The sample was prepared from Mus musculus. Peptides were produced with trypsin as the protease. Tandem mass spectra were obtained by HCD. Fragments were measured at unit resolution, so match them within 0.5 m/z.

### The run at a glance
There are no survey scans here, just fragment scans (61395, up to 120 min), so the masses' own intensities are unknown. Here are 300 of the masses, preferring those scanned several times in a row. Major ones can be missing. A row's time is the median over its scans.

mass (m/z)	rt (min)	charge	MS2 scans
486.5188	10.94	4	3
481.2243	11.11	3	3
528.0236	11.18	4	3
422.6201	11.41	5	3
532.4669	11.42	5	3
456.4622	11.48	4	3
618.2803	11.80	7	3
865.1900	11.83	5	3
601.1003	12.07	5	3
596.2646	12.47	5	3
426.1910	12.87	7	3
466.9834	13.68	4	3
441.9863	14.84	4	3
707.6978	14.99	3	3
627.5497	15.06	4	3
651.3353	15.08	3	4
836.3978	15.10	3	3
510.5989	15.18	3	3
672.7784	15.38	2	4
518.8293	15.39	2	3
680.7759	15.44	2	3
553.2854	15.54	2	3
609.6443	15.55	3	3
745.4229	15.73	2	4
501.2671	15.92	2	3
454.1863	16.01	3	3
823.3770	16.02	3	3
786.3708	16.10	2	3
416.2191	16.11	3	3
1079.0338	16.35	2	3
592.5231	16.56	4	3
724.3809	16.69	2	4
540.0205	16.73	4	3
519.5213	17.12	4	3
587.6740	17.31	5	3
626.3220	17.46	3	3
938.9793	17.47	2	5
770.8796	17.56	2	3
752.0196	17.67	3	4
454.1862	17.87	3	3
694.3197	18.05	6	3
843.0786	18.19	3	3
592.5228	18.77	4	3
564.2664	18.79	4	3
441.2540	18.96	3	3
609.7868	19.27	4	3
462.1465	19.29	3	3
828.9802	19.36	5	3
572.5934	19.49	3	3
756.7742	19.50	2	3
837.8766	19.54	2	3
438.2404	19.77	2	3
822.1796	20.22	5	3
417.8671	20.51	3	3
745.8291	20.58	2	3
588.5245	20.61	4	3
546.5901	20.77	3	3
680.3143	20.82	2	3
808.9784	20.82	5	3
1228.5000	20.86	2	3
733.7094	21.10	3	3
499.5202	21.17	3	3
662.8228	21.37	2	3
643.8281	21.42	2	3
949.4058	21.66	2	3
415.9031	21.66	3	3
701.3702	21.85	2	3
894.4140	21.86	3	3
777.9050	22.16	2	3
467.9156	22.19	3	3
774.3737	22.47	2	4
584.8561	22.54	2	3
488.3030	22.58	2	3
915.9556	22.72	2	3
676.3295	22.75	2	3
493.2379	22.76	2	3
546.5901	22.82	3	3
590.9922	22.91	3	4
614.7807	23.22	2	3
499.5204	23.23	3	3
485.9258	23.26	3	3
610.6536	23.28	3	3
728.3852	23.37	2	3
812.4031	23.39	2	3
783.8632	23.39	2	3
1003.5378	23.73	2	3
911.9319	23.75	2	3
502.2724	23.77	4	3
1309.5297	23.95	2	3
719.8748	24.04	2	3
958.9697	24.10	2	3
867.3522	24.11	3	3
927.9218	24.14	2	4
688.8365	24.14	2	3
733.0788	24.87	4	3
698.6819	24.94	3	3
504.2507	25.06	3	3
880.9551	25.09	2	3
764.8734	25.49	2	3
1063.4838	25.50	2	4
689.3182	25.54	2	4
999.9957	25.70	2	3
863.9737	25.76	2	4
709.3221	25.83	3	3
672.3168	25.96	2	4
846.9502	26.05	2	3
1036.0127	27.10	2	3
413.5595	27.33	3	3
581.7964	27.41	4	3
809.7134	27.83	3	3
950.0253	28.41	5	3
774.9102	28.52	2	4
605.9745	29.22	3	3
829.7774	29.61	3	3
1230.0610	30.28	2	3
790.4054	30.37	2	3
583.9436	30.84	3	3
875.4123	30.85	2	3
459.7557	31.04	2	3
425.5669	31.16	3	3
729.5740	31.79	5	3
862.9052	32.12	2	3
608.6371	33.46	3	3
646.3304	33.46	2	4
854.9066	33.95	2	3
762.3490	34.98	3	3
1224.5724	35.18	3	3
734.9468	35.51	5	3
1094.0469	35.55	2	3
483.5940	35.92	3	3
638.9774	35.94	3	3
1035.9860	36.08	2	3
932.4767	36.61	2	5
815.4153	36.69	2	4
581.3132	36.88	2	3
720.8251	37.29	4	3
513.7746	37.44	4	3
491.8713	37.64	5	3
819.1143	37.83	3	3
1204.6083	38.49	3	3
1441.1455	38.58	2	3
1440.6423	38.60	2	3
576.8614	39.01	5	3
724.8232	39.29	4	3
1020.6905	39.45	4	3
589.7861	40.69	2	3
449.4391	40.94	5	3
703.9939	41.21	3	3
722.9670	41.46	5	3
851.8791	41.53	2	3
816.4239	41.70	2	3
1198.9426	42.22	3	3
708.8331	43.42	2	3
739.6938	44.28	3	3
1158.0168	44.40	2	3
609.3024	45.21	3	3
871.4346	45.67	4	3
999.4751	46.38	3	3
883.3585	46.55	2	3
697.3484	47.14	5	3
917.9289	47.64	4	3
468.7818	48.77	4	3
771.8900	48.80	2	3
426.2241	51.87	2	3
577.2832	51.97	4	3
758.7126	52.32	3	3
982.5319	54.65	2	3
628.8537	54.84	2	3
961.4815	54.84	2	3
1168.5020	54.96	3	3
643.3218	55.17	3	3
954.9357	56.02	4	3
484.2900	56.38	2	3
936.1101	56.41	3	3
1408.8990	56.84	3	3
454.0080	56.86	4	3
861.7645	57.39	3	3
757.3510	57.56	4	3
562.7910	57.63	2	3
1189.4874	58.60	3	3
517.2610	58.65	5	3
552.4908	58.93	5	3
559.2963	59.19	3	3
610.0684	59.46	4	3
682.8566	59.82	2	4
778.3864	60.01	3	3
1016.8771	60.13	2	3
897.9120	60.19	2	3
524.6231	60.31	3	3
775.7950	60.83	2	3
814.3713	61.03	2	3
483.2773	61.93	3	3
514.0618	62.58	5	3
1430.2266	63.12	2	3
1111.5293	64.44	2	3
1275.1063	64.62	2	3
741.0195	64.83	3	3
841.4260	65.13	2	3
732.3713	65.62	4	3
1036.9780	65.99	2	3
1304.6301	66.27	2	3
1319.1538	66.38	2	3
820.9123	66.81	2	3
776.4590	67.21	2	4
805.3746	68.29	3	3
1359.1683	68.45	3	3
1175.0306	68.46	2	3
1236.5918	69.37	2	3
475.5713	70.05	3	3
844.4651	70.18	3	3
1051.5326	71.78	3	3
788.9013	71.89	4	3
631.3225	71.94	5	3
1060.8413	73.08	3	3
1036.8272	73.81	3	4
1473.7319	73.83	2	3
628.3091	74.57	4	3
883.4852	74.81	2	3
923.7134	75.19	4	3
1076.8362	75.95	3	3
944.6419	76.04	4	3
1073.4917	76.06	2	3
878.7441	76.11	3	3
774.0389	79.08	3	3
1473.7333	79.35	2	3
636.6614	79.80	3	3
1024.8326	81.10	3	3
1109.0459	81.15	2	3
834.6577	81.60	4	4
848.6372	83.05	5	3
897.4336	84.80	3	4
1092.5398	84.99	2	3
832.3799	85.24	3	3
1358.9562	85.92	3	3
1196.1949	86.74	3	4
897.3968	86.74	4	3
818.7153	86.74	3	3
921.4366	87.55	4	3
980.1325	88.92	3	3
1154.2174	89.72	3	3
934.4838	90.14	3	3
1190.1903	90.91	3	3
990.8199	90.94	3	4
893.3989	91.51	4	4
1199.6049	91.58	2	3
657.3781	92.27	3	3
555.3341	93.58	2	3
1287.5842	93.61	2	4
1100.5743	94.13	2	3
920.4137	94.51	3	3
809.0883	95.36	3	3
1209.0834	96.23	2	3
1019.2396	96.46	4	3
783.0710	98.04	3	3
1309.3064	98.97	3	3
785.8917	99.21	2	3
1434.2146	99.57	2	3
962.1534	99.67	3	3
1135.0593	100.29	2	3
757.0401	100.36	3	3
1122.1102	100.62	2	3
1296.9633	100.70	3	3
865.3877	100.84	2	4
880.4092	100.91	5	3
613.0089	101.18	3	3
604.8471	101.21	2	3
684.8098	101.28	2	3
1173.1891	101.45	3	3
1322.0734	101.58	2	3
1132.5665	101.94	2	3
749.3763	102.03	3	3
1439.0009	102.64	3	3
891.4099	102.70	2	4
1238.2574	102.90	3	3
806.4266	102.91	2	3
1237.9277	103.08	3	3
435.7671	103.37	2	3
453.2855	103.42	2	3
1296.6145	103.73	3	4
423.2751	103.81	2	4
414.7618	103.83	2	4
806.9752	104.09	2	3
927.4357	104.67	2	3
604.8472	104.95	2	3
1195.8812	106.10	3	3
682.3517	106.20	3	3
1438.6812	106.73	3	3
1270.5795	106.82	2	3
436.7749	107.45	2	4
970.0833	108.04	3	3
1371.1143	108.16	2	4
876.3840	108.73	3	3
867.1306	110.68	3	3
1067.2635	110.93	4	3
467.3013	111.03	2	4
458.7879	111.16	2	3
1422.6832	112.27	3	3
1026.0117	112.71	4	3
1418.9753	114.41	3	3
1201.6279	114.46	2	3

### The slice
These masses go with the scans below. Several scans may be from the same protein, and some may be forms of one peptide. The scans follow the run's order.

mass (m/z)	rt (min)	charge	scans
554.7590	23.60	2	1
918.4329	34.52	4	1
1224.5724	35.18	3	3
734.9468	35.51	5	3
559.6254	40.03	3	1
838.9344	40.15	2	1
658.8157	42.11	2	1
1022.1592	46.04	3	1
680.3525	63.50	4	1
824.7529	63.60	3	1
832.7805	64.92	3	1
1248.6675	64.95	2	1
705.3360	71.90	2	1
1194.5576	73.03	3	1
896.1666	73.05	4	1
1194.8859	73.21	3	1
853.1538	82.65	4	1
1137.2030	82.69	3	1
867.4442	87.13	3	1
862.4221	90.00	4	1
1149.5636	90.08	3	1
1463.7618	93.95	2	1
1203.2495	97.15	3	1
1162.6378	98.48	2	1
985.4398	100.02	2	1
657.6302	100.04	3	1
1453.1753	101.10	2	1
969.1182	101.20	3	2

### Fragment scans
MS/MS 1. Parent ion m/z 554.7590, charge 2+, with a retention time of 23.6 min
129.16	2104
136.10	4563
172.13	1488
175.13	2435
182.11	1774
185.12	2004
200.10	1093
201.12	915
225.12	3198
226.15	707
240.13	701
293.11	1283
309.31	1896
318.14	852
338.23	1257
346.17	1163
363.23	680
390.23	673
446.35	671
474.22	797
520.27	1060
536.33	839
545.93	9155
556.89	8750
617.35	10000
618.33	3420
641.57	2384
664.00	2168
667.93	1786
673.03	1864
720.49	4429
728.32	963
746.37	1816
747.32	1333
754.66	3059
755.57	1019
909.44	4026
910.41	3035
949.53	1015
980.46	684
Explained peaks: 175.13 (y1 +R), 520.27 (y4 +CLE), 617.35 (y5 +P), 309.31 (y5 2+), 746.37 (y6 +E), 909.44 (y7 +Y), 980.46 (y8 +A), 200.10 (b2 +QA), 363.23 (b3 +Y), 728.32 (y6-H2O), 446.35 (y7-H2O 2+), 182.11 (b2-H2O), 346.17 (b3-NH3), 474.22 (b4-H2O), 172.13 (a2), 545.93 (precursor-H2O 2+), 136.10 (immonium Y), 618.33 (y5 iso1)
Sequences that fit:
- QAYEPCLER, 0.99
Protein: Unconventional myosin-Ib (Myo1b, P46735)

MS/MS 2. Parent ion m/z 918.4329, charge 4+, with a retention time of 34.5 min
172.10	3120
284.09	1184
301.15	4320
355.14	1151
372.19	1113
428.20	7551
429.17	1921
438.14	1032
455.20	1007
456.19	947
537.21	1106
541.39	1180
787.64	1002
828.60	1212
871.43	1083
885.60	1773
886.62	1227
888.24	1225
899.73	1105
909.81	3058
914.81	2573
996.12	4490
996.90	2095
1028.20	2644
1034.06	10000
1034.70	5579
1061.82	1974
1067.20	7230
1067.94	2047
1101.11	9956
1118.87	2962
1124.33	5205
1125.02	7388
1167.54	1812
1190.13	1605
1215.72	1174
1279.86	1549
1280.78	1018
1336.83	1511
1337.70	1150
Explained peaks: 428.20 (y4), 541.39 (y5 +I), 871.43 (y16 2+), 996.12 (y28 3+), 1034.06 (y29 3+ +N), 1067.20 (y30 3+ +V), 1124.33 (y32 3+ +AT), 1167.54 (y33 3+ +E), 172.10 (b2 +NG), 301.15 (b3 +E), 372.19 (b4 +A), 284.09 (b3-NH3), 355.14 (b4-NH3), 455.20 (b5-H2O), 429.17 (y4 iso1)
Sequences that fit:
- NGEATVNGEENGAHAINNHSKPMEIDGDVEIPPSK, 0.90
Protein: F-box-like/WD repeat-containing protein TBL1X (Tbl1x, Q9QXE7)

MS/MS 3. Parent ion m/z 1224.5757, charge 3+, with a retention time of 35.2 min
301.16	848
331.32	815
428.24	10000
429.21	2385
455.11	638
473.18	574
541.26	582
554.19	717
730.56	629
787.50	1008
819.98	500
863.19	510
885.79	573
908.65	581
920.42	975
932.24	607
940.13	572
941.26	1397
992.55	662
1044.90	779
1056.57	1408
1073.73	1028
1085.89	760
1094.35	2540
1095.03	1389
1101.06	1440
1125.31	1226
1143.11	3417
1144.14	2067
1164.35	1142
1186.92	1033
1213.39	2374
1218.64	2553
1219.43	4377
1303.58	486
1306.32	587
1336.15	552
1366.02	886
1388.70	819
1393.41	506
Explained peaks: 331.32 (y3 +PSK), 428.24 (y4 +P), 541.26 (y5 +I), 1056.57 (y10), 940.13 (y17 2+), 1336.15 (y25 2+), 301.16 (b3 +NGE), 473.18 (b5 +AT), 1366.02 (b26 2+), 1218.64 (precursor-H2O 3+), 429.21 (y4 iso1)
Sequences that fit:
- NGEATVNGEENGAHAINNHSKPMEIDGDVEIPPSK as its M+1 isotope, 0.75
- NGEATVNGEEN(+0.98)GAHAINNHSKPMEIDGDVEIPPSK, 0.05
Protein: F-box-like/WD repeat-containing protein TBL1X (Tbl1x, Q9QXE7), if the peptide is right

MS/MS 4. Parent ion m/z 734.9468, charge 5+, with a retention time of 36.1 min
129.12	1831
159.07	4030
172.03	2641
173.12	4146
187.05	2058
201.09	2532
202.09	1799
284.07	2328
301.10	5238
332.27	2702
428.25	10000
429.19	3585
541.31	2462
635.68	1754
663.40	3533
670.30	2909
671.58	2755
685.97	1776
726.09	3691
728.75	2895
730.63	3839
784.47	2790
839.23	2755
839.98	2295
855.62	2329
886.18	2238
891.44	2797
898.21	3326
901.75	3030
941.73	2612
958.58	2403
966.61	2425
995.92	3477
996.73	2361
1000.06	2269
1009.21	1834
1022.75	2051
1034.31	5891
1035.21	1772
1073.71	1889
The same neutral mass as scan 2, in a different charge state, but 2 min later. Shared peaks include scan 2's b2, b3, y4, y5 and y28 3+.
Explained peaks: 428.25 (y4), 541.31 (y5 +I), 670.30 (y6 +E), 995.92 (y28 3+), 172.03 (b2 +NG), 301.10 (b3 +E), 839.98 (b17 2+), 1009.21 (b20 2+ +NHS), 129.12 (y1-H2O), 284.07 (b3-NH3), 1000.06 (b20-H2O 2+), 429.19 (y4 iso1)
Sequences that fit:
- NGEATVNGEENGAHAINNHSKPMEIDGDVEIPPSK, 0.90
Protein: F-box-like/WD repeat-containing protein TBL1X (Tbl1x, Q9QXE7)

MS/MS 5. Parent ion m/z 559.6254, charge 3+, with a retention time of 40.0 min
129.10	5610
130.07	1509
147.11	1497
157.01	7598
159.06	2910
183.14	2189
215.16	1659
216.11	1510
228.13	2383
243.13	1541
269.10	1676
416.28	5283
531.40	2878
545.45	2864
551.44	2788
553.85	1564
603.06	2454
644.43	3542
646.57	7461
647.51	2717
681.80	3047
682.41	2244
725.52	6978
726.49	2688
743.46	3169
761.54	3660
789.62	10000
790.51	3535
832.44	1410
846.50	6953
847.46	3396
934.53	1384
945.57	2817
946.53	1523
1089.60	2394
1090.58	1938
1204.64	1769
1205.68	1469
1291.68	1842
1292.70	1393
Explained peaks: 147.11 (y1 +K), 416.28 (y3 +LR), 531.40 (y4 +D), 644.43 (y5 +L), 743.46 (y6 +V), 846.50 (y7 +C), 945.57 (y8 +V), 1089.60 (y10 +GS), 545.45 (y10 2+), 1204.64 (y11 +D), 603.06 (y11 2+), 1291.68 (y12 +S), 646.57 (y12 2+), 681.80 (y13 2+ +A), 725.52 (y14 2+ +S), 789.62 (y16 2+ +GA), 157.01 (b2 +VG), 228.13 (b3 +A), 934.53 (b11), 129.10 (a2 or y1-H2O), 553.85 (precursor-H2O 3+), 847.46 (y7 iso1), 946.53 (y8 iso1), 1090.58 (y10 iso1), 1205.68 (y11 iso1), 1292.70 (y12 iso1)
Sequences that fit:
- VGASASDGSVCVLDLRK, 0.99
Protein: F-box-like/WD repeat-containing protein TBL1X (Tbl1x, Q9QXE7) (or a close relative)

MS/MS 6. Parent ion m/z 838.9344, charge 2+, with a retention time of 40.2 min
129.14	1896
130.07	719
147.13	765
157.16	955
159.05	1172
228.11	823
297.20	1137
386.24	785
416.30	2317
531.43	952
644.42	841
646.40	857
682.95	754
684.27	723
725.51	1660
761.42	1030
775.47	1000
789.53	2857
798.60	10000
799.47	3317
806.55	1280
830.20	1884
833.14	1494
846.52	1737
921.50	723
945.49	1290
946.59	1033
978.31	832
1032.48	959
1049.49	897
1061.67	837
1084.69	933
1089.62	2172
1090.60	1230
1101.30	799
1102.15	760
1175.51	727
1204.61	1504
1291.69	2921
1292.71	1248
Same neutral mass as scan 5, at another charge and at about the same time. Recurring here: that scan's y5, y7, y8, y10, y11, y12, y12 2+ and y16 2+.
Explained peaks: 147.13 (y1 +K), 416.30 (y3 +LR), 531.43 (y4 +D), 644.42 (y5 +L), 846.52 (y7 +CV), 945.49 (y8 +V), 1032.48 (y9 +S), 1089.62 (y10 +G), 1204.61 (y11 +D), 1291.69 (y12 +S), 646.40 (y12 2+), 789.53 (y16 2+), 157.16 (b2 +VG), 228.11 (b3 +A), 386.24 (b5 +SA), 297.20 (b4-H2O), 129.14 (a2 or y1-H2O), 725.51 (y6-H2O or y14 2+), 830.20 (precursor-H2O 2+), 1090.60 (y10 iso1), 1292.71 (y12 iso1)
Sequences that fit:
- VGASASDGSVCVLDLRK, 0.99
Protein: F-box-like/WD repeat-containing protein TBL1X (Tbl1x, Q9QXE7) (or a close relative)

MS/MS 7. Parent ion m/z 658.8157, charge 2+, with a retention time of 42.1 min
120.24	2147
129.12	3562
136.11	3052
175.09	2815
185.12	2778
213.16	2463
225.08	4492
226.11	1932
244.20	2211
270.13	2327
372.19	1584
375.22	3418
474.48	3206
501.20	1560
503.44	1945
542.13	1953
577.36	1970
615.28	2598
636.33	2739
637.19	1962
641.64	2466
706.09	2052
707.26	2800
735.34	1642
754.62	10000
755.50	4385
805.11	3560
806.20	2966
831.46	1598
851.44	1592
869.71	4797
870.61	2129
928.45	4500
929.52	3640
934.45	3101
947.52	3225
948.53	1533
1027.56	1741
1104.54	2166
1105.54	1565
Explained peaks: no ion series assigned
Sequences that fit: not identified

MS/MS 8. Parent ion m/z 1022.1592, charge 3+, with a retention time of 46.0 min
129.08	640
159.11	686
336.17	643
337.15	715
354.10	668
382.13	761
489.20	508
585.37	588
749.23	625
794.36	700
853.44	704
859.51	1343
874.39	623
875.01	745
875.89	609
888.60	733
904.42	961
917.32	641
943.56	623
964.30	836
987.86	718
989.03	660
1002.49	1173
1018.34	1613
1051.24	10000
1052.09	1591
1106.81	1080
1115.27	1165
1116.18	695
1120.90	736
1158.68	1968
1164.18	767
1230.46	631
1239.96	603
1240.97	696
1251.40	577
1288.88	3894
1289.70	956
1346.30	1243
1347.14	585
Explained peaks: 875.01 (y16 2+), 1002.49 (y19 2+ +PGT), 1051.24 (y20 2+ +P), 1115.27 (y21 2+ +Q), 1288.88 (y24 2+ +PYS), 859.51 (y24 3+), 1346.30 (y25 2+ +D), 159.11 (b2 +SA), 489.20 (b5 +SQD), 749.23 (b7 +PY), 964.30 (b9 +SQ), 1164.18 (b22-H2O 2+), 1158.68 (y22 2+ or b11)
Sequences that fit:
- SASQDPYSQPPGTPRPLIDSYSQTSGTAR, 0.90
Protein: Histone-lysine N-methyltransferase 2C (Kmt2c, Q8BRH4)

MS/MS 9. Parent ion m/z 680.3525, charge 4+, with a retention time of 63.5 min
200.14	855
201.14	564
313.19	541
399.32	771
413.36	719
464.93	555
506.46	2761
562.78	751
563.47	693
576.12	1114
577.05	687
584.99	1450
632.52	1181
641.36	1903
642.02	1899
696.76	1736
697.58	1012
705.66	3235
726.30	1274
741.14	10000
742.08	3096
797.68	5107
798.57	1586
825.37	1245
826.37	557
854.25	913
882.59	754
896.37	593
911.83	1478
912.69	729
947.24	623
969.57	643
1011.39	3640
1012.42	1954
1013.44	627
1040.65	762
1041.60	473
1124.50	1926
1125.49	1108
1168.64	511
Explained peaks: 632.52 (y5), 882.59 (y7 +HI), 969.57 (y8 +S), 1040.65 (y9 +A), 1168.64 (y10 +Q), 584.99 (y10 2+), 641.36 (y11 2+ +I), 705.66 (y12 2+ +Q), 741.14 (y13 2+ +A), 797.68 (y14 2+ +L), 854.25 (y15 2+ +L), 911.83 (y16 2+ +D), 947.24 (y17 2+ +A), 726.30 (b6), 825.37 (b7 +V), 413.36 (b7 2+), 896.37 (b8 +A), 1011.39 (b9 +D), 506.46 (b9 2+), 1124.50 (b10 +L), 562.78 (b10 2+), 826.37 (b7 iso1), 1012.42 (b9 iso1), 1041.60 (y9 iso1), 1125.49 (b10 iso1)
Sequences that fit:
- SNHEEEVADLLAQIQASHITVERK as its M+1 isotope, 0.90
Protein: Neurofilament medium polypeptide (Nefm, P08553)

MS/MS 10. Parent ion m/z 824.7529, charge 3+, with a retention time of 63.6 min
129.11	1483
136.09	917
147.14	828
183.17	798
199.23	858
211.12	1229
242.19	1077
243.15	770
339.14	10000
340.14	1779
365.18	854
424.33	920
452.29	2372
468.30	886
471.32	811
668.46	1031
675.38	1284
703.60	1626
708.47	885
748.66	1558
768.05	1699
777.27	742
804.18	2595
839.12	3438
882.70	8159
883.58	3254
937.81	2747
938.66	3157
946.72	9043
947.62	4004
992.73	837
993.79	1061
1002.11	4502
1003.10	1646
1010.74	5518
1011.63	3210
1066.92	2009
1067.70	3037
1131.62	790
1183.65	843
Explained peaks: 147.14 (y1 +K), 992.73 (y10), 839.12 (y16 2+), 882.70 (y17 2+ +S), 946.72 (y18 2+ +Q), 1010.74 (y19 2+ +Q), 1067.70 (y20 2+ +L), 1131.62 (y21 2+ +Q), 211.12 (b2 +(-17.03)-QV), 339.14 (b3 +Q), 452.29 (b4 +L), 708.47 (b6 +QQ), 129.11 (y1-H2O), 1002.11 (y19-H2O 2+), 777.27 (b7-H2O), 183.17 (a2), 424.33 (a4)
Sequences that fit:
- (-17.03)-QVQLQQSGTELVWPGTSVTLSCK, 0.90
Protein: Anti-HIV fusion peptide monocolonal anitbody heavy chain vFP1.01 (A0A2S0DFF8)

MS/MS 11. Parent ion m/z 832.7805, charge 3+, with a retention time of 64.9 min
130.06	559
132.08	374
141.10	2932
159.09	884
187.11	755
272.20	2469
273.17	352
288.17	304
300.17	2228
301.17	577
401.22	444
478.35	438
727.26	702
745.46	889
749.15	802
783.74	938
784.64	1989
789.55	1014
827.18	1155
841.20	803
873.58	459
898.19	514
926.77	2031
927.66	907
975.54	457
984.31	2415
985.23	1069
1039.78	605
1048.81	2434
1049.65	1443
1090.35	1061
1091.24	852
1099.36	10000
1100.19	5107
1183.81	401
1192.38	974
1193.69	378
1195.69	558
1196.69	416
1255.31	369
Explained peaks: 478.35 (y4), 745.46 (y7 +GPI), 873.58 (y8 +K), 1195.69 (y11 +GQH), 749.15 (y14 2+ +STL), 784.64 (y15 2+ +A), 841.20 (y16 2+ +L), 898.19 (y17 2+ +N), 926.77 (y18 2+ +G), 984.31 (y19 2+ +D), 1048.81 (y20 2+ +E), 1099.36 (y21 2+ +T), 1192.38 (y22 2+ +W), 300.17 (b2 +IW), 401.22 (b3 +T), 130.06 (y1-NH3), 1039.78 (y20-H2O 2+), 1090.35 (y21-H2O 2+), 272.20 (a2), 827.18 (precursor-H2O 3+), 159.09 (immonium W), 1196.69 (y11 iso1)
Sequences that fit:
- IWTEDGNLASTLGQHKGPIFALK, 0.99
Protein: F-box-like/WD repeat-containing protein TBL1X (Tbl1x, Q9QXE7)

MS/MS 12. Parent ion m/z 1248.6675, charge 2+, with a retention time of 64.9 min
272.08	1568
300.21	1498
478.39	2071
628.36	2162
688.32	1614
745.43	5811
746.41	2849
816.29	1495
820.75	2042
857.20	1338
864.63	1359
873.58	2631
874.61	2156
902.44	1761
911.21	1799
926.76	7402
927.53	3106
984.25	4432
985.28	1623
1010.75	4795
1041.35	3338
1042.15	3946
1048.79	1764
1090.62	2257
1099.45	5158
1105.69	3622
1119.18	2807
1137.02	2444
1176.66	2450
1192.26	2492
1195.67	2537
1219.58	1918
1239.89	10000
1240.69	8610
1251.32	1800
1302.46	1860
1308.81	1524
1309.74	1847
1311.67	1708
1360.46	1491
The same neutral mass as scan 11, at another charge and at about the same time. Shared peaks include that scan's y7, y8, y11, y18 2+, y19 2+, y20 2+, y21 2+ and y22 2+.
Explained peaks: 478.39 (y4), 688.32 (y6 +PI), 745.43 (y7 +G), 873.58 (y8 +K), 1010.75 (y9 +H), 1195.67 (y11 +GQ), 1308.81 (y12 +L), 926.76 (y18 2+), 984.25 (y19 2+ +D), 1048.79 (y20 2+ +E), 1099.45 (y21 2+ +T), 1192.26 (y22 2+ +W), 300.21 (b2 +IW), 816.29 (b7), 1119.18 (b21 2+), 272.08 (a2), 1239.89 (precursor-H2O 2+), 746.41 (y7 iso1)
Sequences that fit:
- IWTEDGNLASTLGQHKGPIFALK, 0.99
Protein: F-box-like/WD repeat-containing protein TBL1X (Tbl1x, Q9QXE7)

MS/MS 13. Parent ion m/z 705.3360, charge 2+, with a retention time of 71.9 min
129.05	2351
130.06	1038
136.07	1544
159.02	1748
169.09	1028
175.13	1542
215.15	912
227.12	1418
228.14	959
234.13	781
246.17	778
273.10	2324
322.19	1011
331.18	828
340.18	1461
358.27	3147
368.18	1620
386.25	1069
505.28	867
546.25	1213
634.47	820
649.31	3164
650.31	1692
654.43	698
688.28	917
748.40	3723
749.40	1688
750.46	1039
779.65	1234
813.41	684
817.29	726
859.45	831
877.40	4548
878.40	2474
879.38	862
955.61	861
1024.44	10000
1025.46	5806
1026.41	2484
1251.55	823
Explained peaks: 175.13 (y1 +R), 246.17 (y2 +A), 546.25 (y4 +WN), 649.31 (y5 +C), 748.40 (y6 +V), 877.40 (y7 +E), 1024.44 (y8 +F), 1251.55 (y11 +GGI), 273.10 (b4), 386.25 (b5 +I), 859.45 (y7-H2O), 368.18 (b5-H2O), 358.27 (a5), 505.28 (a6), 650.31 (y5 iso1), 749.40 (y6 iso1), 878.40 (y7 iso1), 1025.46 (y8 iso1)
Sequences that fit:
- GTGGIFEVCWNAR, 0.99
Protein: F-box-like/WD repeat-containing protein TBL1X (Tbl1x, Q9QXE7)

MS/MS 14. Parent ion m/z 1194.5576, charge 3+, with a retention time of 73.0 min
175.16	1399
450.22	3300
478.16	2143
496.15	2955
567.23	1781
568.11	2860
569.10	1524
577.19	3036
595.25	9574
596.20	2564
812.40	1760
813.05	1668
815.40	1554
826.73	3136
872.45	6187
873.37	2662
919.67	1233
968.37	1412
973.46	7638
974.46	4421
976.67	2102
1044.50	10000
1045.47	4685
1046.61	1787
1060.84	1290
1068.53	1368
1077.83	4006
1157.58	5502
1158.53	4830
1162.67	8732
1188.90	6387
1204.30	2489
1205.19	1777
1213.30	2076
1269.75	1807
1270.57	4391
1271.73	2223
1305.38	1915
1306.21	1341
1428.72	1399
Explained peaks: 175.16 (y1 +R), 450.22 (y4 +GFA), 815.40 (y7 +SYD), 872.45 (y8 +G), 973.46 (y9 +T), 1044.50 (y10 +A), 1157.58 (y11 +L), 1270.57 (y12 +L), 1428.72 (y14 +GT), 496.15 (b5), 595.25 (b6 +V), 826.73 (b16 2+), 919.67 (b17 2+ +W), 976.67 (b18 2+ +N), 1077.83 (b20 2+ +SD), 1213.30 (b23 2+ +GTL), 1269.75 (b24 2+ +L), 1305.38 (b25 2+ +A), 478.16 (b5-H2O), 577.19 (b6-H2O), 1204.30 (b23-H2O 2+), 567.23 (a6), 1188.90 (precursor-H2O 3+), 596.20 (b6 iso1), 873.37 (y8 iso1), 974.46 (y9 iso1), 1045.47 (y10 iso1), 1158.53 (y11 iso1), 1271.73 (y12 iso1)
Sequences that fit:
- EGGHDVPSNKDVTSLDWNSDGTLLATGSYDGFAR, 0.90
Protein: F-box-like/WD repeat-containing protein TBL1X (Tbl1x, Q9QXE7)

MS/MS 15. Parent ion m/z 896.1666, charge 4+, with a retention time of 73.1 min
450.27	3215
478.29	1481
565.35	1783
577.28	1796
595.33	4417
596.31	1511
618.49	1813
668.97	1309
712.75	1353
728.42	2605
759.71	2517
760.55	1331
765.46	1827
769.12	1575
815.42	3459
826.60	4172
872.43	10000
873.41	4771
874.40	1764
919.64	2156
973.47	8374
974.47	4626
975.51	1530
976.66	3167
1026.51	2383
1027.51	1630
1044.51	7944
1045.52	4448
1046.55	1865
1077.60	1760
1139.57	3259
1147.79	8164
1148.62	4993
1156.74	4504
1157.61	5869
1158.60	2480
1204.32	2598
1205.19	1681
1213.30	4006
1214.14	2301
The same neutral mass as scan 14, in a different charge state and at about the same time. Shared peaks include that scan's b20 2+, b23 2+, y4, y7, y8, y9, y10 and y11.
Explained peaks: 450.27 (y4), 565.35 (y5 +D), 728.42 (y6 +Y), 815.42 (y7 +S), 872.43 (y8 +G), 973.47 (y9 +T), 1044.51 (y10 +A), 1157.61 (y11 +L), 595.33 (b6), 618.49 (b12 2+), 668.97 (b13 2+ +T), 769.12 (b15 2+ +SL), 826.60 (b16 2+ +D), 919.64 (b17 2+ +W), 976.66 (b18 2+ +N), 1077.60 (b20 2+ +SD), 1156.74 (b22 2+ +GT), 1213.30 (b23 2+ +L), 1026.51 (y10-H2O), 577.28 (b6-H2O), 1204.32 (b23-H2O 2+), 478.29 (b5-H2O or y9-H2O 2+), 596.31 (b6 iso1), 873.41 (y8 iso1), 974.47 (y9 iso1), 1045.52 (y10 iso1), 1158.60 (y11 iso1)
Sequences that fit:
- EGGHDVPSNKDVTSLDWNSDGTLLATGSYDGFAR, 0.99
Protein: F-box-like/WD repeat-containing protein TBL1X (Tbl1x, Q9QXE7)

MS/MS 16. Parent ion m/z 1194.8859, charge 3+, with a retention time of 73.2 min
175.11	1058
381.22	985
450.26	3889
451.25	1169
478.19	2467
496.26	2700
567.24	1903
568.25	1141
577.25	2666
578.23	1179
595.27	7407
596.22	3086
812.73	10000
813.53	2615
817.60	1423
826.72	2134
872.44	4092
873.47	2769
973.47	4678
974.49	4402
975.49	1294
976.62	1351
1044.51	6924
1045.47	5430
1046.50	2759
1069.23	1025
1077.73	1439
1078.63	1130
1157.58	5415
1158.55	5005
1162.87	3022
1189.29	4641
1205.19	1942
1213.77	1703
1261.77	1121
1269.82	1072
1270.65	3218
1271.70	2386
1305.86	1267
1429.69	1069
Explained peaks: 175.11 (y1 +R), 450.26 (y4 +GFA), 872.44 (y8), 973.47 (y9 +T), 1044.51 (y10 +A), 1157.58 (y11 +L), 1270.65 (y12 +L), 381.22 (b4), 496.26 (b5 +D), 595.27 (b6 +V), 826.72 (b16 2+), 976.62 (b18 2+ +WN), 1077.73 (b20 2+ +SD), 1269.82 (b24 2+), 478.19 (b5-H2O), 577.25 (b6-H2O), 567.24 (a6), 451.25 (y4 iso1), 578.23 (b6-H2O iso1), 596.22 (b6 iso1), 873.47 (y8 iso1), 1045.47 (y10 iso1), 1158.55 (y11 iso1), 1271.70 (y12 iso1)
Sequences that fit:
- EGGHDVPSNKDVTSLDWNSDGTLLATGSYDGFAR as its M+1 isotope, 0.65
- EGGHDVPSNKDVTSLDWN(+0.98)SDGTLLATGSYDGFAR, 0.10
- EGGHDVPSN(+0.98)KDVTSLDWNSDGTLLATGSYDGFAR, 0.05
Protein: F-box-like/WD repeat-containing protein TBL1X (Tbl1x, Q9QXE7)

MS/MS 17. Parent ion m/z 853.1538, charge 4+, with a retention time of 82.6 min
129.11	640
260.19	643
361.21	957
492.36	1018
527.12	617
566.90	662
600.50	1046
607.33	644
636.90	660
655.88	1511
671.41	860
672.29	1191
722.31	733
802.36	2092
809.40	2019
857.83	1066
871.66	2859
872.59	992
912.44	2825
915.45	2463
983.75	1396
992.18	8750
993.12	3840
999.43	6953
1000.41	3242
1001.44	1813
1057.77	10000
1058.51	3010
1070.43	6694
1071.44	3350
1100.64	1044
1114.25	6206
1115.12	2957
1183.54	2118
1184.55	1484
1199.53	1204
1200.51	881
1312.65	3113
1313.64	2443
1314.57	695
Explained peaks: 260.19 (y2 +LK), 361.21 (y3 +T), 492.36 (y4 +M), 607.33 (y5 +D), 722.31 (y6 +D), 809.40 (y7 +S), 912.44 (y8 +C), 999.43 (y9 +S), 1070.43 (y10 +A), 1183.54 (y11 +L), 672.29 (b6), 915.45 (b8 +NE), 1199.53 (b11 +VNA), 600.50 (b11 2+), 871.66 (b15 2+), 992.18 (b18 2+ +PSG), 1057.77 (b19 2+ +M), 1114.25 (b20 2+ +L), 129.11 (y1-H2O), 1312.65 (b12 or y24 2+), 1000.41 (y9 iso1), 1071.44 (y10 iso1), 1184.55 (y11 iso1), 1200.51 (b11 iso1)
Sequences that fit:
- TFQGHTNEVNAIKWDPSGMLLASCSDDMTLK, 0.99
Protein: F-box-like/WD repeat-containing protein TBL1X (Tbl1x, Q9QXE7)

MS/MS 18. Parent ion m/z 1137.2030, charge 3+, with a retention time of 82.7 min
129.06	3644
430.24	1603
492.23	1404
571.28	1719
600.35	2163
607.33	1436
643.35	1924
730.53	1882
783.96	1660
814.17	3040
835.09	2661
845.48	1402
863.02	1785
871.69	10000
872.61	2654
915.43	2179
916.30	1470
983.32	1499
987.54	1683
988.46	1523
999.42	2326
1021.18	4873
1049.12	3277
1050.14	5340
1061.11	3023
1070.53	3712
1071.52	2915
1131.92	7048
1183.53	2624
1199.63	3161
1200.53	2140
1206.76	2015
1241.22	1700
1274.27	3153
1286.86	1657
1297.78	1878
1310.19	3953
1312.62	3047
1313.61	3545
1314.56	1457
Same neutral mass as scan 17, in a different charge state and at about the same time. Shared peaks include scan 17's b11, b11 2+, b15 2+, y4, y5, y9, y10 and y11.
Explained peaks: 492.23 (y4), 607.33 (y5 +D), 999.42 (y9), 1070.53 (y10 +A), 1183.53 (y11 +L), 835.09 (y16 2+), 571.28 (b5), 915.43 (b8 +TNE), 1199.63 (b11 +VNA), 600.35 (b11 2+), 814.17 (b14 2+ +IKW), 871.69 (b15 2+ +D), 129.06 (y1-H2O), 1312.62 (b12 or y24 2+), 916.30 (b8 iso1), 1071.52 (y10 iso1), 1200.53 (b11 iso1)
Sequences that fit:
- TFQGHTNEVNAIKWDPSGMLLASCSDDMTLK, 0.90
Protein: F-box-like/WD repeat-containing protein TBL1X (Tbl1x, Q9QXE7)

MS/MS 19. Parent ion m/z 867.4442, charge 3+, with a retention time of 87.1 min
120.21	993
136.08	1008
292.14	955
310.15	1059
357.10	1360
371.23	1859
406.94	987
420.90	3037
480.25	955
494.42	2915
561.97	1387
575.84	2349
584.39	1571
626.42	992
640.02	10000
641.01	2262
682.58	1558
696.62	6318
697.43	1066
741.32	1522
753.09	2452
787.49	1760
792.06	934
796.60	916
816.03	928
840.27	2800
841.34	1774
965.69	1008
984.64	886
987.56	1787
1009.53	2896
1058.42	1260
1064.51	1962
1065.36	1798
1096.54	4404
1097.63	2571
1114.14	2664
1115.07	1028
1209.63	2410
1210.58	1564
Explained peaks: 310.15 (y2 +YK), 1009.53 (y9), 1096.54 (y10 +S), 1209.63 (y11 +L), 741.32 (b6), 371.23 (b6 2+), 840.27 (b7 +V), 420.90 (b7 2+), 987.56 (b8 +F), 494.42 (b8 2+), 575.84 (b9 2+ +Y), 640.02 (b10 2+ +Q), 696.62 (b11 2+ +L), 753.09 (b12 2+ +L), 796.60 (b13 2+ +S), 292.14 (y2-H2O), 787.49 (b13-H2O 2+), 816.03 (b14-H2O 2+), 120.21 (immonium F), 136.08 (immonium Y), 841.34 (b7 iso1), 1097.63 (y10 iso1), 1210.58 (y11 iso1)
Sequences that fit:
- GERNFHVFYQLLSGASEELLYK, 0.90
Protein: Unconventional myosin-Ib (Myo1b, P46735)

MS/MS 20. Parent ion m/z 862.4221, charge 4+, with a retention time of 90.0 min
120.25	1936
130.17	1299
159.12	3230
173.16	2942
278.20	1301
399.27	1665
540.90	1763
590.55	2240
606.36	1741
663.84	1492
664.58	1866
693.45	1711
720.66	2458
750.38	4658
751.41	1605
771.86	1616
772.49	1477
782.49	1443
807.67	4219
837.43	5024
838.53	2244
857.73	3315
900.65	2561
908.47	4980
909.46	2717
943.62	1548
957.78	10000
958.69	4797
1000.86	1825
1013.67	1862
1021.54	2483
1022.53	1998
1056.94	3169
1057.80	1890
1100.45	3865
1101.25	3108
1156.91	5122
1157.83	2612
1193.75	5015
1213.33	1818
Explained peaks: 606.36 (y6), 693.45 (y7 +S), 750.38 (y8 +G), 837.43 (y9 +S), 908.47 (y10 +A), 1021.54 (y11 +L), 173.16 (b2 +AT), 540.90 (b10 2+), 590.55 (b11 2+ +V), 663.84 (b12 2+ +F), 720.66 (b13 2+ +I), 807.67 (b15 2+ +CA), 900.65 (b16 2+ +W), 957.78 (b17 2+ +N(+0.98)), 1156.91 (b21 2+), 771.86 (b14 2+ or b21 3+), 120.25 (immonium F), 159.12 (immonium W), 751.41 (y8 iso1), 838.53 (y9 iso1), 909.46 (y10 iso1), 1022.53 (y11 iso1)
Sequences that fit:
- ATVLRGHESEVFICAWN(+0.98)PVSDLLASGSGDSTAR, 0.75
Protein: F-box-like/WD repeat-containing protein TBL1X (Tbl1x, Q9QXE7), if the peptide is right

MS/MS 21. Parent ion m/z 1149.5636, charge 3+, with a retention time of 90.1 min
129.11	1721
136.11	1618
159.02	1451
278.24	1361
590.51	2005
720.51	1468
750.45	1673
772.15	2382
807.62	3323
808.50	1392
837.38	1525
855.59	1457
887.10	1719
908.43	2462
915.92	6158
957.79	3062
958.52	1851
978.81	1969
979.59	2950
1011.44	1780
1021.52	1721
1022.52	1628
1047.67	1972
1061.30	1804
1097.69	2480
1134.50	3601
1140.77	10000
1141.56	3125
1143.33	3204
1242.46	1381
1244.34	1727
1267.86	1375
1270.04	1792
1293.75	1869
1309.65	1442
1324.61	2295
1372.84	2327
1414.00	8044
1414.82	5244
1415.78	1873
Explained peaks: 750.45 (y8), 837.38 (y9 +S), 908.43 (y10 +A), 1021.52 (y11 +L), 1061.30 (y21 2+), 590.51 (b11 2+), 720.51 (b13 2+ +FI), 772.15 (b14 2+ +C), 807.62 (b15 2+ +A), 957.79 (b17 2+ +WN(+0.98)), 1270.04 (b23 2+), 1309.65 (b12-NH3), 1134.50 (y12 or y22 2+), 159.02 (immonium W)
Sequences that fit:
- ATVLRGHESEVFICAWN(+0.98)PVSDLLASGSGDSTAR, 0.45
- ATVLRGHESEVFICAWNPVSDLLASGSGDSTAR as its M+1 isotope, 0.40
Protein: F-box-like/WD repeat-containing protein TBL1X (Tbl1x, Q9QXE7)

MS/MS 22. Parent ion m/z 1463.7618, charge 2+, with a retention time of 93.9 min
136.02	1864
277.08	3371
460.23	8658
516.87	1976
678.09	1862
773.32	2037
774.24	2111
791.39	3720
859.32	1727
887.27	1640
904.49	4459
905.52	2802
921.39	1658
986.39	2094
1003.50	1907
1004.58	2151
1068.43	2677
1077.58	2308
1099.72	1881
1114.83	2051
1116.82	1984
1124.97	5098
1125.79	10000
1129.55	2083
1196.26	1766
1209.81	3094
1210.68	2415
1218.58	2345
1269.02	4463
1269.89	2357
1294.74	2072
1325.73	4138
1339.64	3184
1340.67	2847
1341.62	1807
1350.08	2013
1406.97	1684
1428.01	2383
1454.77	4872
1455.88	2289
Explained peaks: 460.23 (y4), 1210.68 (y11), 1339.64 (y12 +E), 1068.43 (y19 2+), 1125.79 (y20 2+ +N), 1218.58 (y22 2+ +AD), 1269.02 (y23 2+ +T), 277.08 (b2 +IY), 791.39 (b7), 904.49 (b8 +L), 1003.50 (b9 +V), 1209.81 (y22-H2O 2+), 773.32 (b7-H2O), 774.24 (b7-NH3), 986.39 (b9-NH3), 1099.72 (b10-NH3), 1116.82 (y20-H2O 2+ or b10), 1325.73 (b12-H2O or y24 2+), 136.02 (immonium Y), 905.52 (b8 iso1), 1340.67 (y12 iso1)
Sequences that fit:
- IYLTADNLVLNLQ(+0.98)DESFTRGSDSLIK, 0.50
- IYLTADNLVLNLQDESFTRGSDSLIK as its M+1 isotope, 0.35
- IYLTADNLVLN(+0.98)LQDESFTRGSDSLIK, 0.10
Protein: Prohibitin-2 (Phb2, O35129)

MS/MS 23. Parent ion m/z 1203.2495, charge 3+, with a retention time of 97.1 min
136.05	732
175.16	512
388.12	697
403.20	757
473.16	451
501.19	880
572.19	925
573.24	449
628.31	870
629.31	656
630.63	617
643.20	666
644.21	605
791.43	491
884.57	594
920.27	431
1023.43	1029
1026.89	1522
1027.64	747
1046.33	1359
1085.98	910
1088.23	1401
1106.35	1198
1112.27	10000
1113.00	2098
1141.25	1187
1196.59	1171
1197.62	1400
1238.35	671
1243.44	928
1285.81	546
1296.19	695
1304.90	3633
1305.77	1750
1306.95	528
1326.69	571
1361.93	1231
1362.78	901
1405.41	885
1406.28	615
Explained peaks: 175.16 (y1 +R), 403.20 (y3 +VE), 884.57 (y15 2+), 1304.90 (y23 2+), 1361.93 (y24 2+ +N), 1405.41 (y25 2+ +S), 1026.89 (y28 3+ +PAT), 1046.33 (y29 3+ +G), 1112.27 (y31 3+ +PT), 1141.25 (y32 3+ +S), 501.19 (y4-NH3 or a5)
Sequences that fit:
- WSPTGPATSNPNSNIMLASASFDSTVRLWDVER as its M+1 isotope, 0.85
Protein: F-box-like/WD repeat-containing protein TBL1X (Tbl1x, Q9QXE7)

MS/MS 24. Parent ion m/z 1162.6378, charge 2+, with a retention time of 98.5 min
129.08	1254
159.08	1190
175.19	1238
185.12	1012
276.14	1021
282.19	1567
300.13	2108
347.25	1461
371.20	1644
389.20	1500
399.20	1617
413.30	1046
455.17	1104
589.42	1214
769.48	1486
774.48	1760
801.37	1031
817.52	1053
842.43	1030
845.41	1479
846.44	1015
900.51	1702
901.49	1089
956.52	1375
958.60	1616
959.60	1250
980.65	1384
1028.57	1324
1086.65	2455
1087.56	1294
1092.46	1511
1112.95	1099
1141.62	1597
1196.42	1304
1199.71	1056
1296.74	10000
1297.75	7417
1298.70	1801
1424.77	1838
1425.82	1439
Explained peaks: 175.19 (y1 +R), 276.14 (y2 +T), 389.20 (y3 +L), 589.42 (y5 +AE), 774.48 (y7 +GQ), 845.41 (y8 +A), 958.60 (y9 +L), 1086.65 (y11 +GA), 1199.71 (y12 +L), 1296.74 (y13 +P), 1424.77 (y14 +Q), 842.43 (y16 2+ +QM), 300.13 (b3 +VSL), 399.20 (b4 +V), 769.48 (b7 +LEQ), 900.51 (b8 +M), 1028.57 (b9 +Q), 282.19 (b3-H2O), 159.08 (a2), 371.20 (a4 or y3-H2O), 846.44 (y8 iso1), 901.49 (b8 iso1), 959.60 (y9 iso1), 1087.56 (y11 iso1), 1297.75 (y13 iso1), 1425.82 (y14 iso1)
Sequences that fit:
- VSLVLEQMQPLGALAGQAELTR, 0.99
Protein: Isoform 2 of Cingulin (Cgn, P59242-2)

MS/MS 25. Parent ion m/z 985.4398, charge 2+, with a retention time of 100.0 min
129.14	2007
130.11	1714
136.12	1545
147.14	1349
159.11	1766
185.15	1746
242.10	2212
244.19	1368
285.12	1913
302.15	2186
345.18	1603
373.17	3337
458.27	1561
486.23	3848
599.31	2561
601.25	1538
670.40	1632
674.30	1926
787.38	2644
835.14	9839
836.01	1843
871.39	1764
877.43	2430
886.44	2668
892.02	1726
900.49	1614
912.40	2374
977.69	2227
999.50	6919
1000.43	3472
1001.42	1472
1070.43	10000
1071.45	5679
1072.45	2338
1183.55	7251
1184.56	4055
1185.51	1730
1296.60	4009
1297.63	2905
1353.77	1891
Compared with scan 17, this peptide measures about 1439.72 Da lighter. Recurring here: that scan's y8, y9, y10 and y11.
Explained peaks: 147.14 (y1 +K), 912.40 (y8), 999.50 (y9 +S), 1070.43 (y10 +A), 1183.55 (y11 +L), 1296.60 (y12 +L), 835.14 (y16 2+), 302.15 (b2 +WD), 486.23 (b4 +PS), 674.30 (b6 +GM), 787.38 (b7 +L), 900.49 (b8 +L), 129.14 (y1-H2O), 285.12 (b2-NH3), 458.27 (a4), 1000.43 (y9 iso1), 1071.45 (y10 iso1), 1184.56 (y11 iso1), 1297.63 (y12 iso1)
Sequences that fit:
- WDPSGMLLASCSDDMTLK, 0.99
Protein: F-box-like/WD repeat-containing protein TBL1X (Tbl1x, Q9QXE7)

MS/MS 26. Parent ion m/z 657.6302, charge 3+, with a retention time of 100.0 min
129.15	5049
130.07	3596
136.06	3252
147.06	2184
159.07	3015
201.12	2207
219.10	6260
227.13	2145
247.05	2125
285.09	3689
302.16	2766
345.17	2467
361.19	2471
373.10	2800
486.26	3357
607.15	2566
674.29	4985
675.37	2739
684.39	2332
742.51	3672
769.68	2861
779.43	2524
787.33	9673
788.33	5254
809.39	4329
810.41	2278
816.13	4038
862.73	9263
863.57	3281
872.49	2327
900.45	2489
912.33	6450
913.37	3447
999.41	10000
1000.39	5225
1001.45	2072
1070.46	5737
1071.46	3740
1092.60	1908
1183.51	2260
Explained peaks: 147.06 (y1 +K), 361.19 (y3 +TL), 607.15 (y5 +DM), 809.39 (y7 +SD), 999.41 (y9 +SC), 1070.46 (y10 +A), 1183.51 (y11 +L), 302.16 (b2 +WD), 674.29 (b6), 787.33 (b7 +L), 900.45 (b8 +L), 129.15 (y1-H2O), 872.49 (a8), 486.26 (b4 or b9 2+), 912.33 (y8 or b17 2+), 159.07 (immonium W), 675.37 (b6 iso1), 788.33 (b7 iso1), 810.41 (y7 iso1), 1000.39 (y9 iso1), 1071.46 (y10 iso1)
Sequences that fit:
- WDPSGMLLASCSDDMTLK as its M+1 isotope, 0.99
Protein: F-box-like/WD repeat-containing protein TBL1X (Tbl1x, Q9QXE7)

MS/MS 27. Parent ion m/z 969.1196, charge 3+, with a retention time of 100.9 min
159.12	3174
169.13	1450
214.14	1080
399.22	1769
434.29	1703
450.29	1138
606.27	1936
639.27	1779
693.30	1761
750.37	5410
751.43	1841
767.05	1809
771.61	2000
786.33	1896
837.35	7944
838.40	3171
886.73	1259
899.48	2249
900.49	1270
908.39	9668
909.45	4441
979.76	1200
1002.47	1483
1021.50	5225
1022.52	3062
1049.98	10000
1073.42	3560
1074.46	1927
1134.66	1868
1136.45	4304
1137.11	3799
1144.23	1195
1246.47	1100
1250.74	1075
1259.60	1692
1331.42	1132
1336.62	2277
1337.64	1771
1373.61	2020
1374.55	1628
Explained peaks: 434.29 (y4), 606.27 (y6 +GD), 693.30 (y7 +S), 750.37 (y8 +G), 837.35 (y9 +S), 908.39 (y10 +A), 1021.50 (y11 +L), 1134.66 (y12 +L), 1336.62 (y14 +SD), 767.05 (y16 2+ +PV), 639.27 (b6), 786.33 (b7 +F), 899.48 (b8 +I), 450.29 (b8 2+), 1002.47 (b9 +C), 1073.42 (b10 +A), 1259.60 (b11 +W), 1373.61 (b12 +N), 886.73 (b16 2+), 159.12 (immonium W), 751.43 (y8 iso1), 838.40 (y9 iso1), 900.49 (b8 iso1), 909.45 (y10 iso1), 1022.52 (y11 iso1), 1074.46 (b10 iso1), 1337.64 (y14 iso1), 1374.55 (b12 iso1)
Sequences that fit:
- GHESEVFICAWNPVSDLLASGSGDSTAR, 0.99
Protein: F-box-like/WD repeat-containing protein TBL1X (Tbl1x, Q9QXE7) (or a close relative)

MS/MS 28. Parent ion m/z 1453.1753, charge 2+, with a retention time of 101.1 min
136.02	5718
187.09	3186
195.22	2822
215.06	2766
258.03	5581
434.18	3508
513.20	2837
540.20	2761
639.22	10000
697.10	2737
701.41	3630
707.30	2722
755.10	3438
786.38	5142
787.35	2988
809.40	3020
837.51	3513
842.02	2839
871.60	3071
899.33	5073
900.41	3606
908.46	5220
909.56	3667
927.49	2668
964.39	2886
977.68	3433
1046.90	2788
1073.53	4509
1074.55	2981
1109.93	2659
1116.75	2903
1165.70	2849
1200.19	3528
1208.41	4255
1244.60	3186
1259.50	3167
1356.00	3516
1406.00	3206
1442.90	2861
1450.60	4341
The same neutral mass as scan 27, at another charge and at about the same time. Recurring here: scan 27's b6, b7, b8, b10, b11, y4, y9 and y10.
Explained peaks: 434.18 (y4), 837.51 (y9), 908.46 (y10 +A), 1356.00 (y26 2+), 195.22 (b2 +GH), 540.20 (b5 +ESE), 639.22 (b6 +V), 786.38 (b7 +F), 899.33 (b8 +I), 1073.53 (b10 +CA), 1259.50 (b11 +W), 1116.75 (y12-H2O), 787.35 (b7 iso1), 900.41 (b8 iso1), 909.56 (y10 iso1), 1074.55 (b10 iso1)
Sequences that fit:
- GHESEVFICAWNPVSDLLASGSGDSTAR, 0.90
Protein: F-box-like/WD repeat-containing protein TBL1X (Tbl1x, Q9QXE7) (or a close relative)

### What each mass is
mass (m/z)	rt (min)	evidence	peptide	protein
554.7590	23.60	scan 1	QAYEPCLER	Myo1b
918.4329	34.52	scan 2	NGEATVNGEENGAHAINNHSKPMEIDGDVEIPPSK	Tbl1x
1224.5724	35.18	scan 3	NGEATVNGEENGAHAINNHSKPMEIDGDVEIPPSK as its M+1 isotope (uncertain)	Tbl1x, if the peptide is right
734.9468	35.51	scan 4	NGEATVNGEENGAHAINNHSKPMEIDGDVEIPPSK	Tbl1x
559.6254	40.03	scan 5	VGASASDGSVCVLDLRK	Tbl1x (or a close relative)
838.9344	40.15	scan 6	VGASASDGSVCVLDLRK	Tbl1x (or a close relative)
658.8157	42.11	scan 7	not assigned	-
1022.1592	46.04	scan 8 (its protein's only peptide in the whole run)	SASQDPYSQPPGTPRPLIDSYSQTSGTAR	Kmt2c (rests on one peptide)
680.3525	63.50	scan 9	SNHEEEVADLLAQIQASHITVERK as its M+1 isotope	Nefm
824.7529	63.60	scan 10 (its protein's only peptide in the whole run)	(-17.03)-QVQLQQSGTELVWPGTSVTLSCK	Anti-HIV fusion peptide monocolonal anitbody heavy chain vFP1.01 (A0A2S0DFF8) (rests on one peptide)
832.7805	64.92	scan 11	IWTEDGNLASTLGQHKGPIFALK	Tbl1x
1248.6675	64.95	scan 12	IWTEDGNLASTLGQHKGPIFALK	Tbl1x
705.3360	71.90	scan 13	GTGGIFEVCWNAR	Tbl1x
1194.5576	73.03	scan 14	EGGHDVPSNKDVTSLDWNSDGTLLATGSYDGFAR	Tbl1x
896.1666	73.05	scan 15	EGGHDVPSNKDVTSLDWNSDGTLLATGSYDGFAR	Tbl1x
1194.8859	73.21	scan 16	EGGHDVPSNKDVTSLDWNSDGTLLATGSYDGFAR as its M+1 isotope (modification uncertain)	Tbl1x
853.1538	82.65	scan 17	TFQGHTNEVNAIKWDPSGMLLASCSDDMTLK	Tbl1x
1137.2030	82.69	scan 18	TFQGHTNEVNAIKWDPSGMLLASCSDDMTLK	Tbl1x
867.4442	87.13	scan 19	GERNFHVFYQLLSGASEELLYK	Myo1b
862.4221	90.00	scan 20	ATVLRGHESEVFICAWN(+0.98)PVSDLLASGSGDSTAR (uncertain)	Tbl1x, if the peptide is right
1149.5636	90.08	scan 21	ATVLRGHESEVFICAWN(+0.98)PVSDLLASGSGDSTAR (uncertain)	Tbl1x
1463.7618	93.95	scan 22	IYLTADNLVLNLQ(+0.98)DESFTRGSDSLIK (modification uncertain)	Phb2
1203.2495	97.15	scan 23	WSPTGPATSNPNSNIMLASASFDSTVRLWDVER as its M+1 isotope	Tbl1x
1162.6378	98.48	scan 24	VSLVLEQMQPLGALAGQAELTR	Cgn
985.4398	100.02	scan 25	WDPSGMLLASCSDDMTLK	Tbl1x
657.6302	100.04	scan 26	WDPSGMLLASCSDDMTLK as its M+1 isotope	Tbl1x
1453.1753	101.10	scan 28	GHESEVFICAWNPVSDLLASGSGDSTAR	Tbl1x (or a close relative)
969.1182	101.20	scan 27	GHESEVFICAWNPVSDLLASGSGDSTAR	Tbl1x (or a close relative)

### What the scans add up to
- Scans 1 and 19: 2 peptides of Unconventional myosin-Ib (Myo1b, P46735). These scans cover residues 201-222 and 636-644 of its 1107 residues.
- Scans 2, 4, 5, 6, 11, 12, 13, 14, 15, 16, 17, 18, 21, 23, 25, 26, 27 and 28: 10 peptides of F-box-like/WD repeat-containing protein TBL1X (Tbl1x, Q9QXE7). These scans cover residues 140-207, 230-286, 357-387, 412-444, 495-507 and 511-527 of its 527 residues. 2 of the peptides could also come from a close relative. Scans 3 and 20 may belong here too.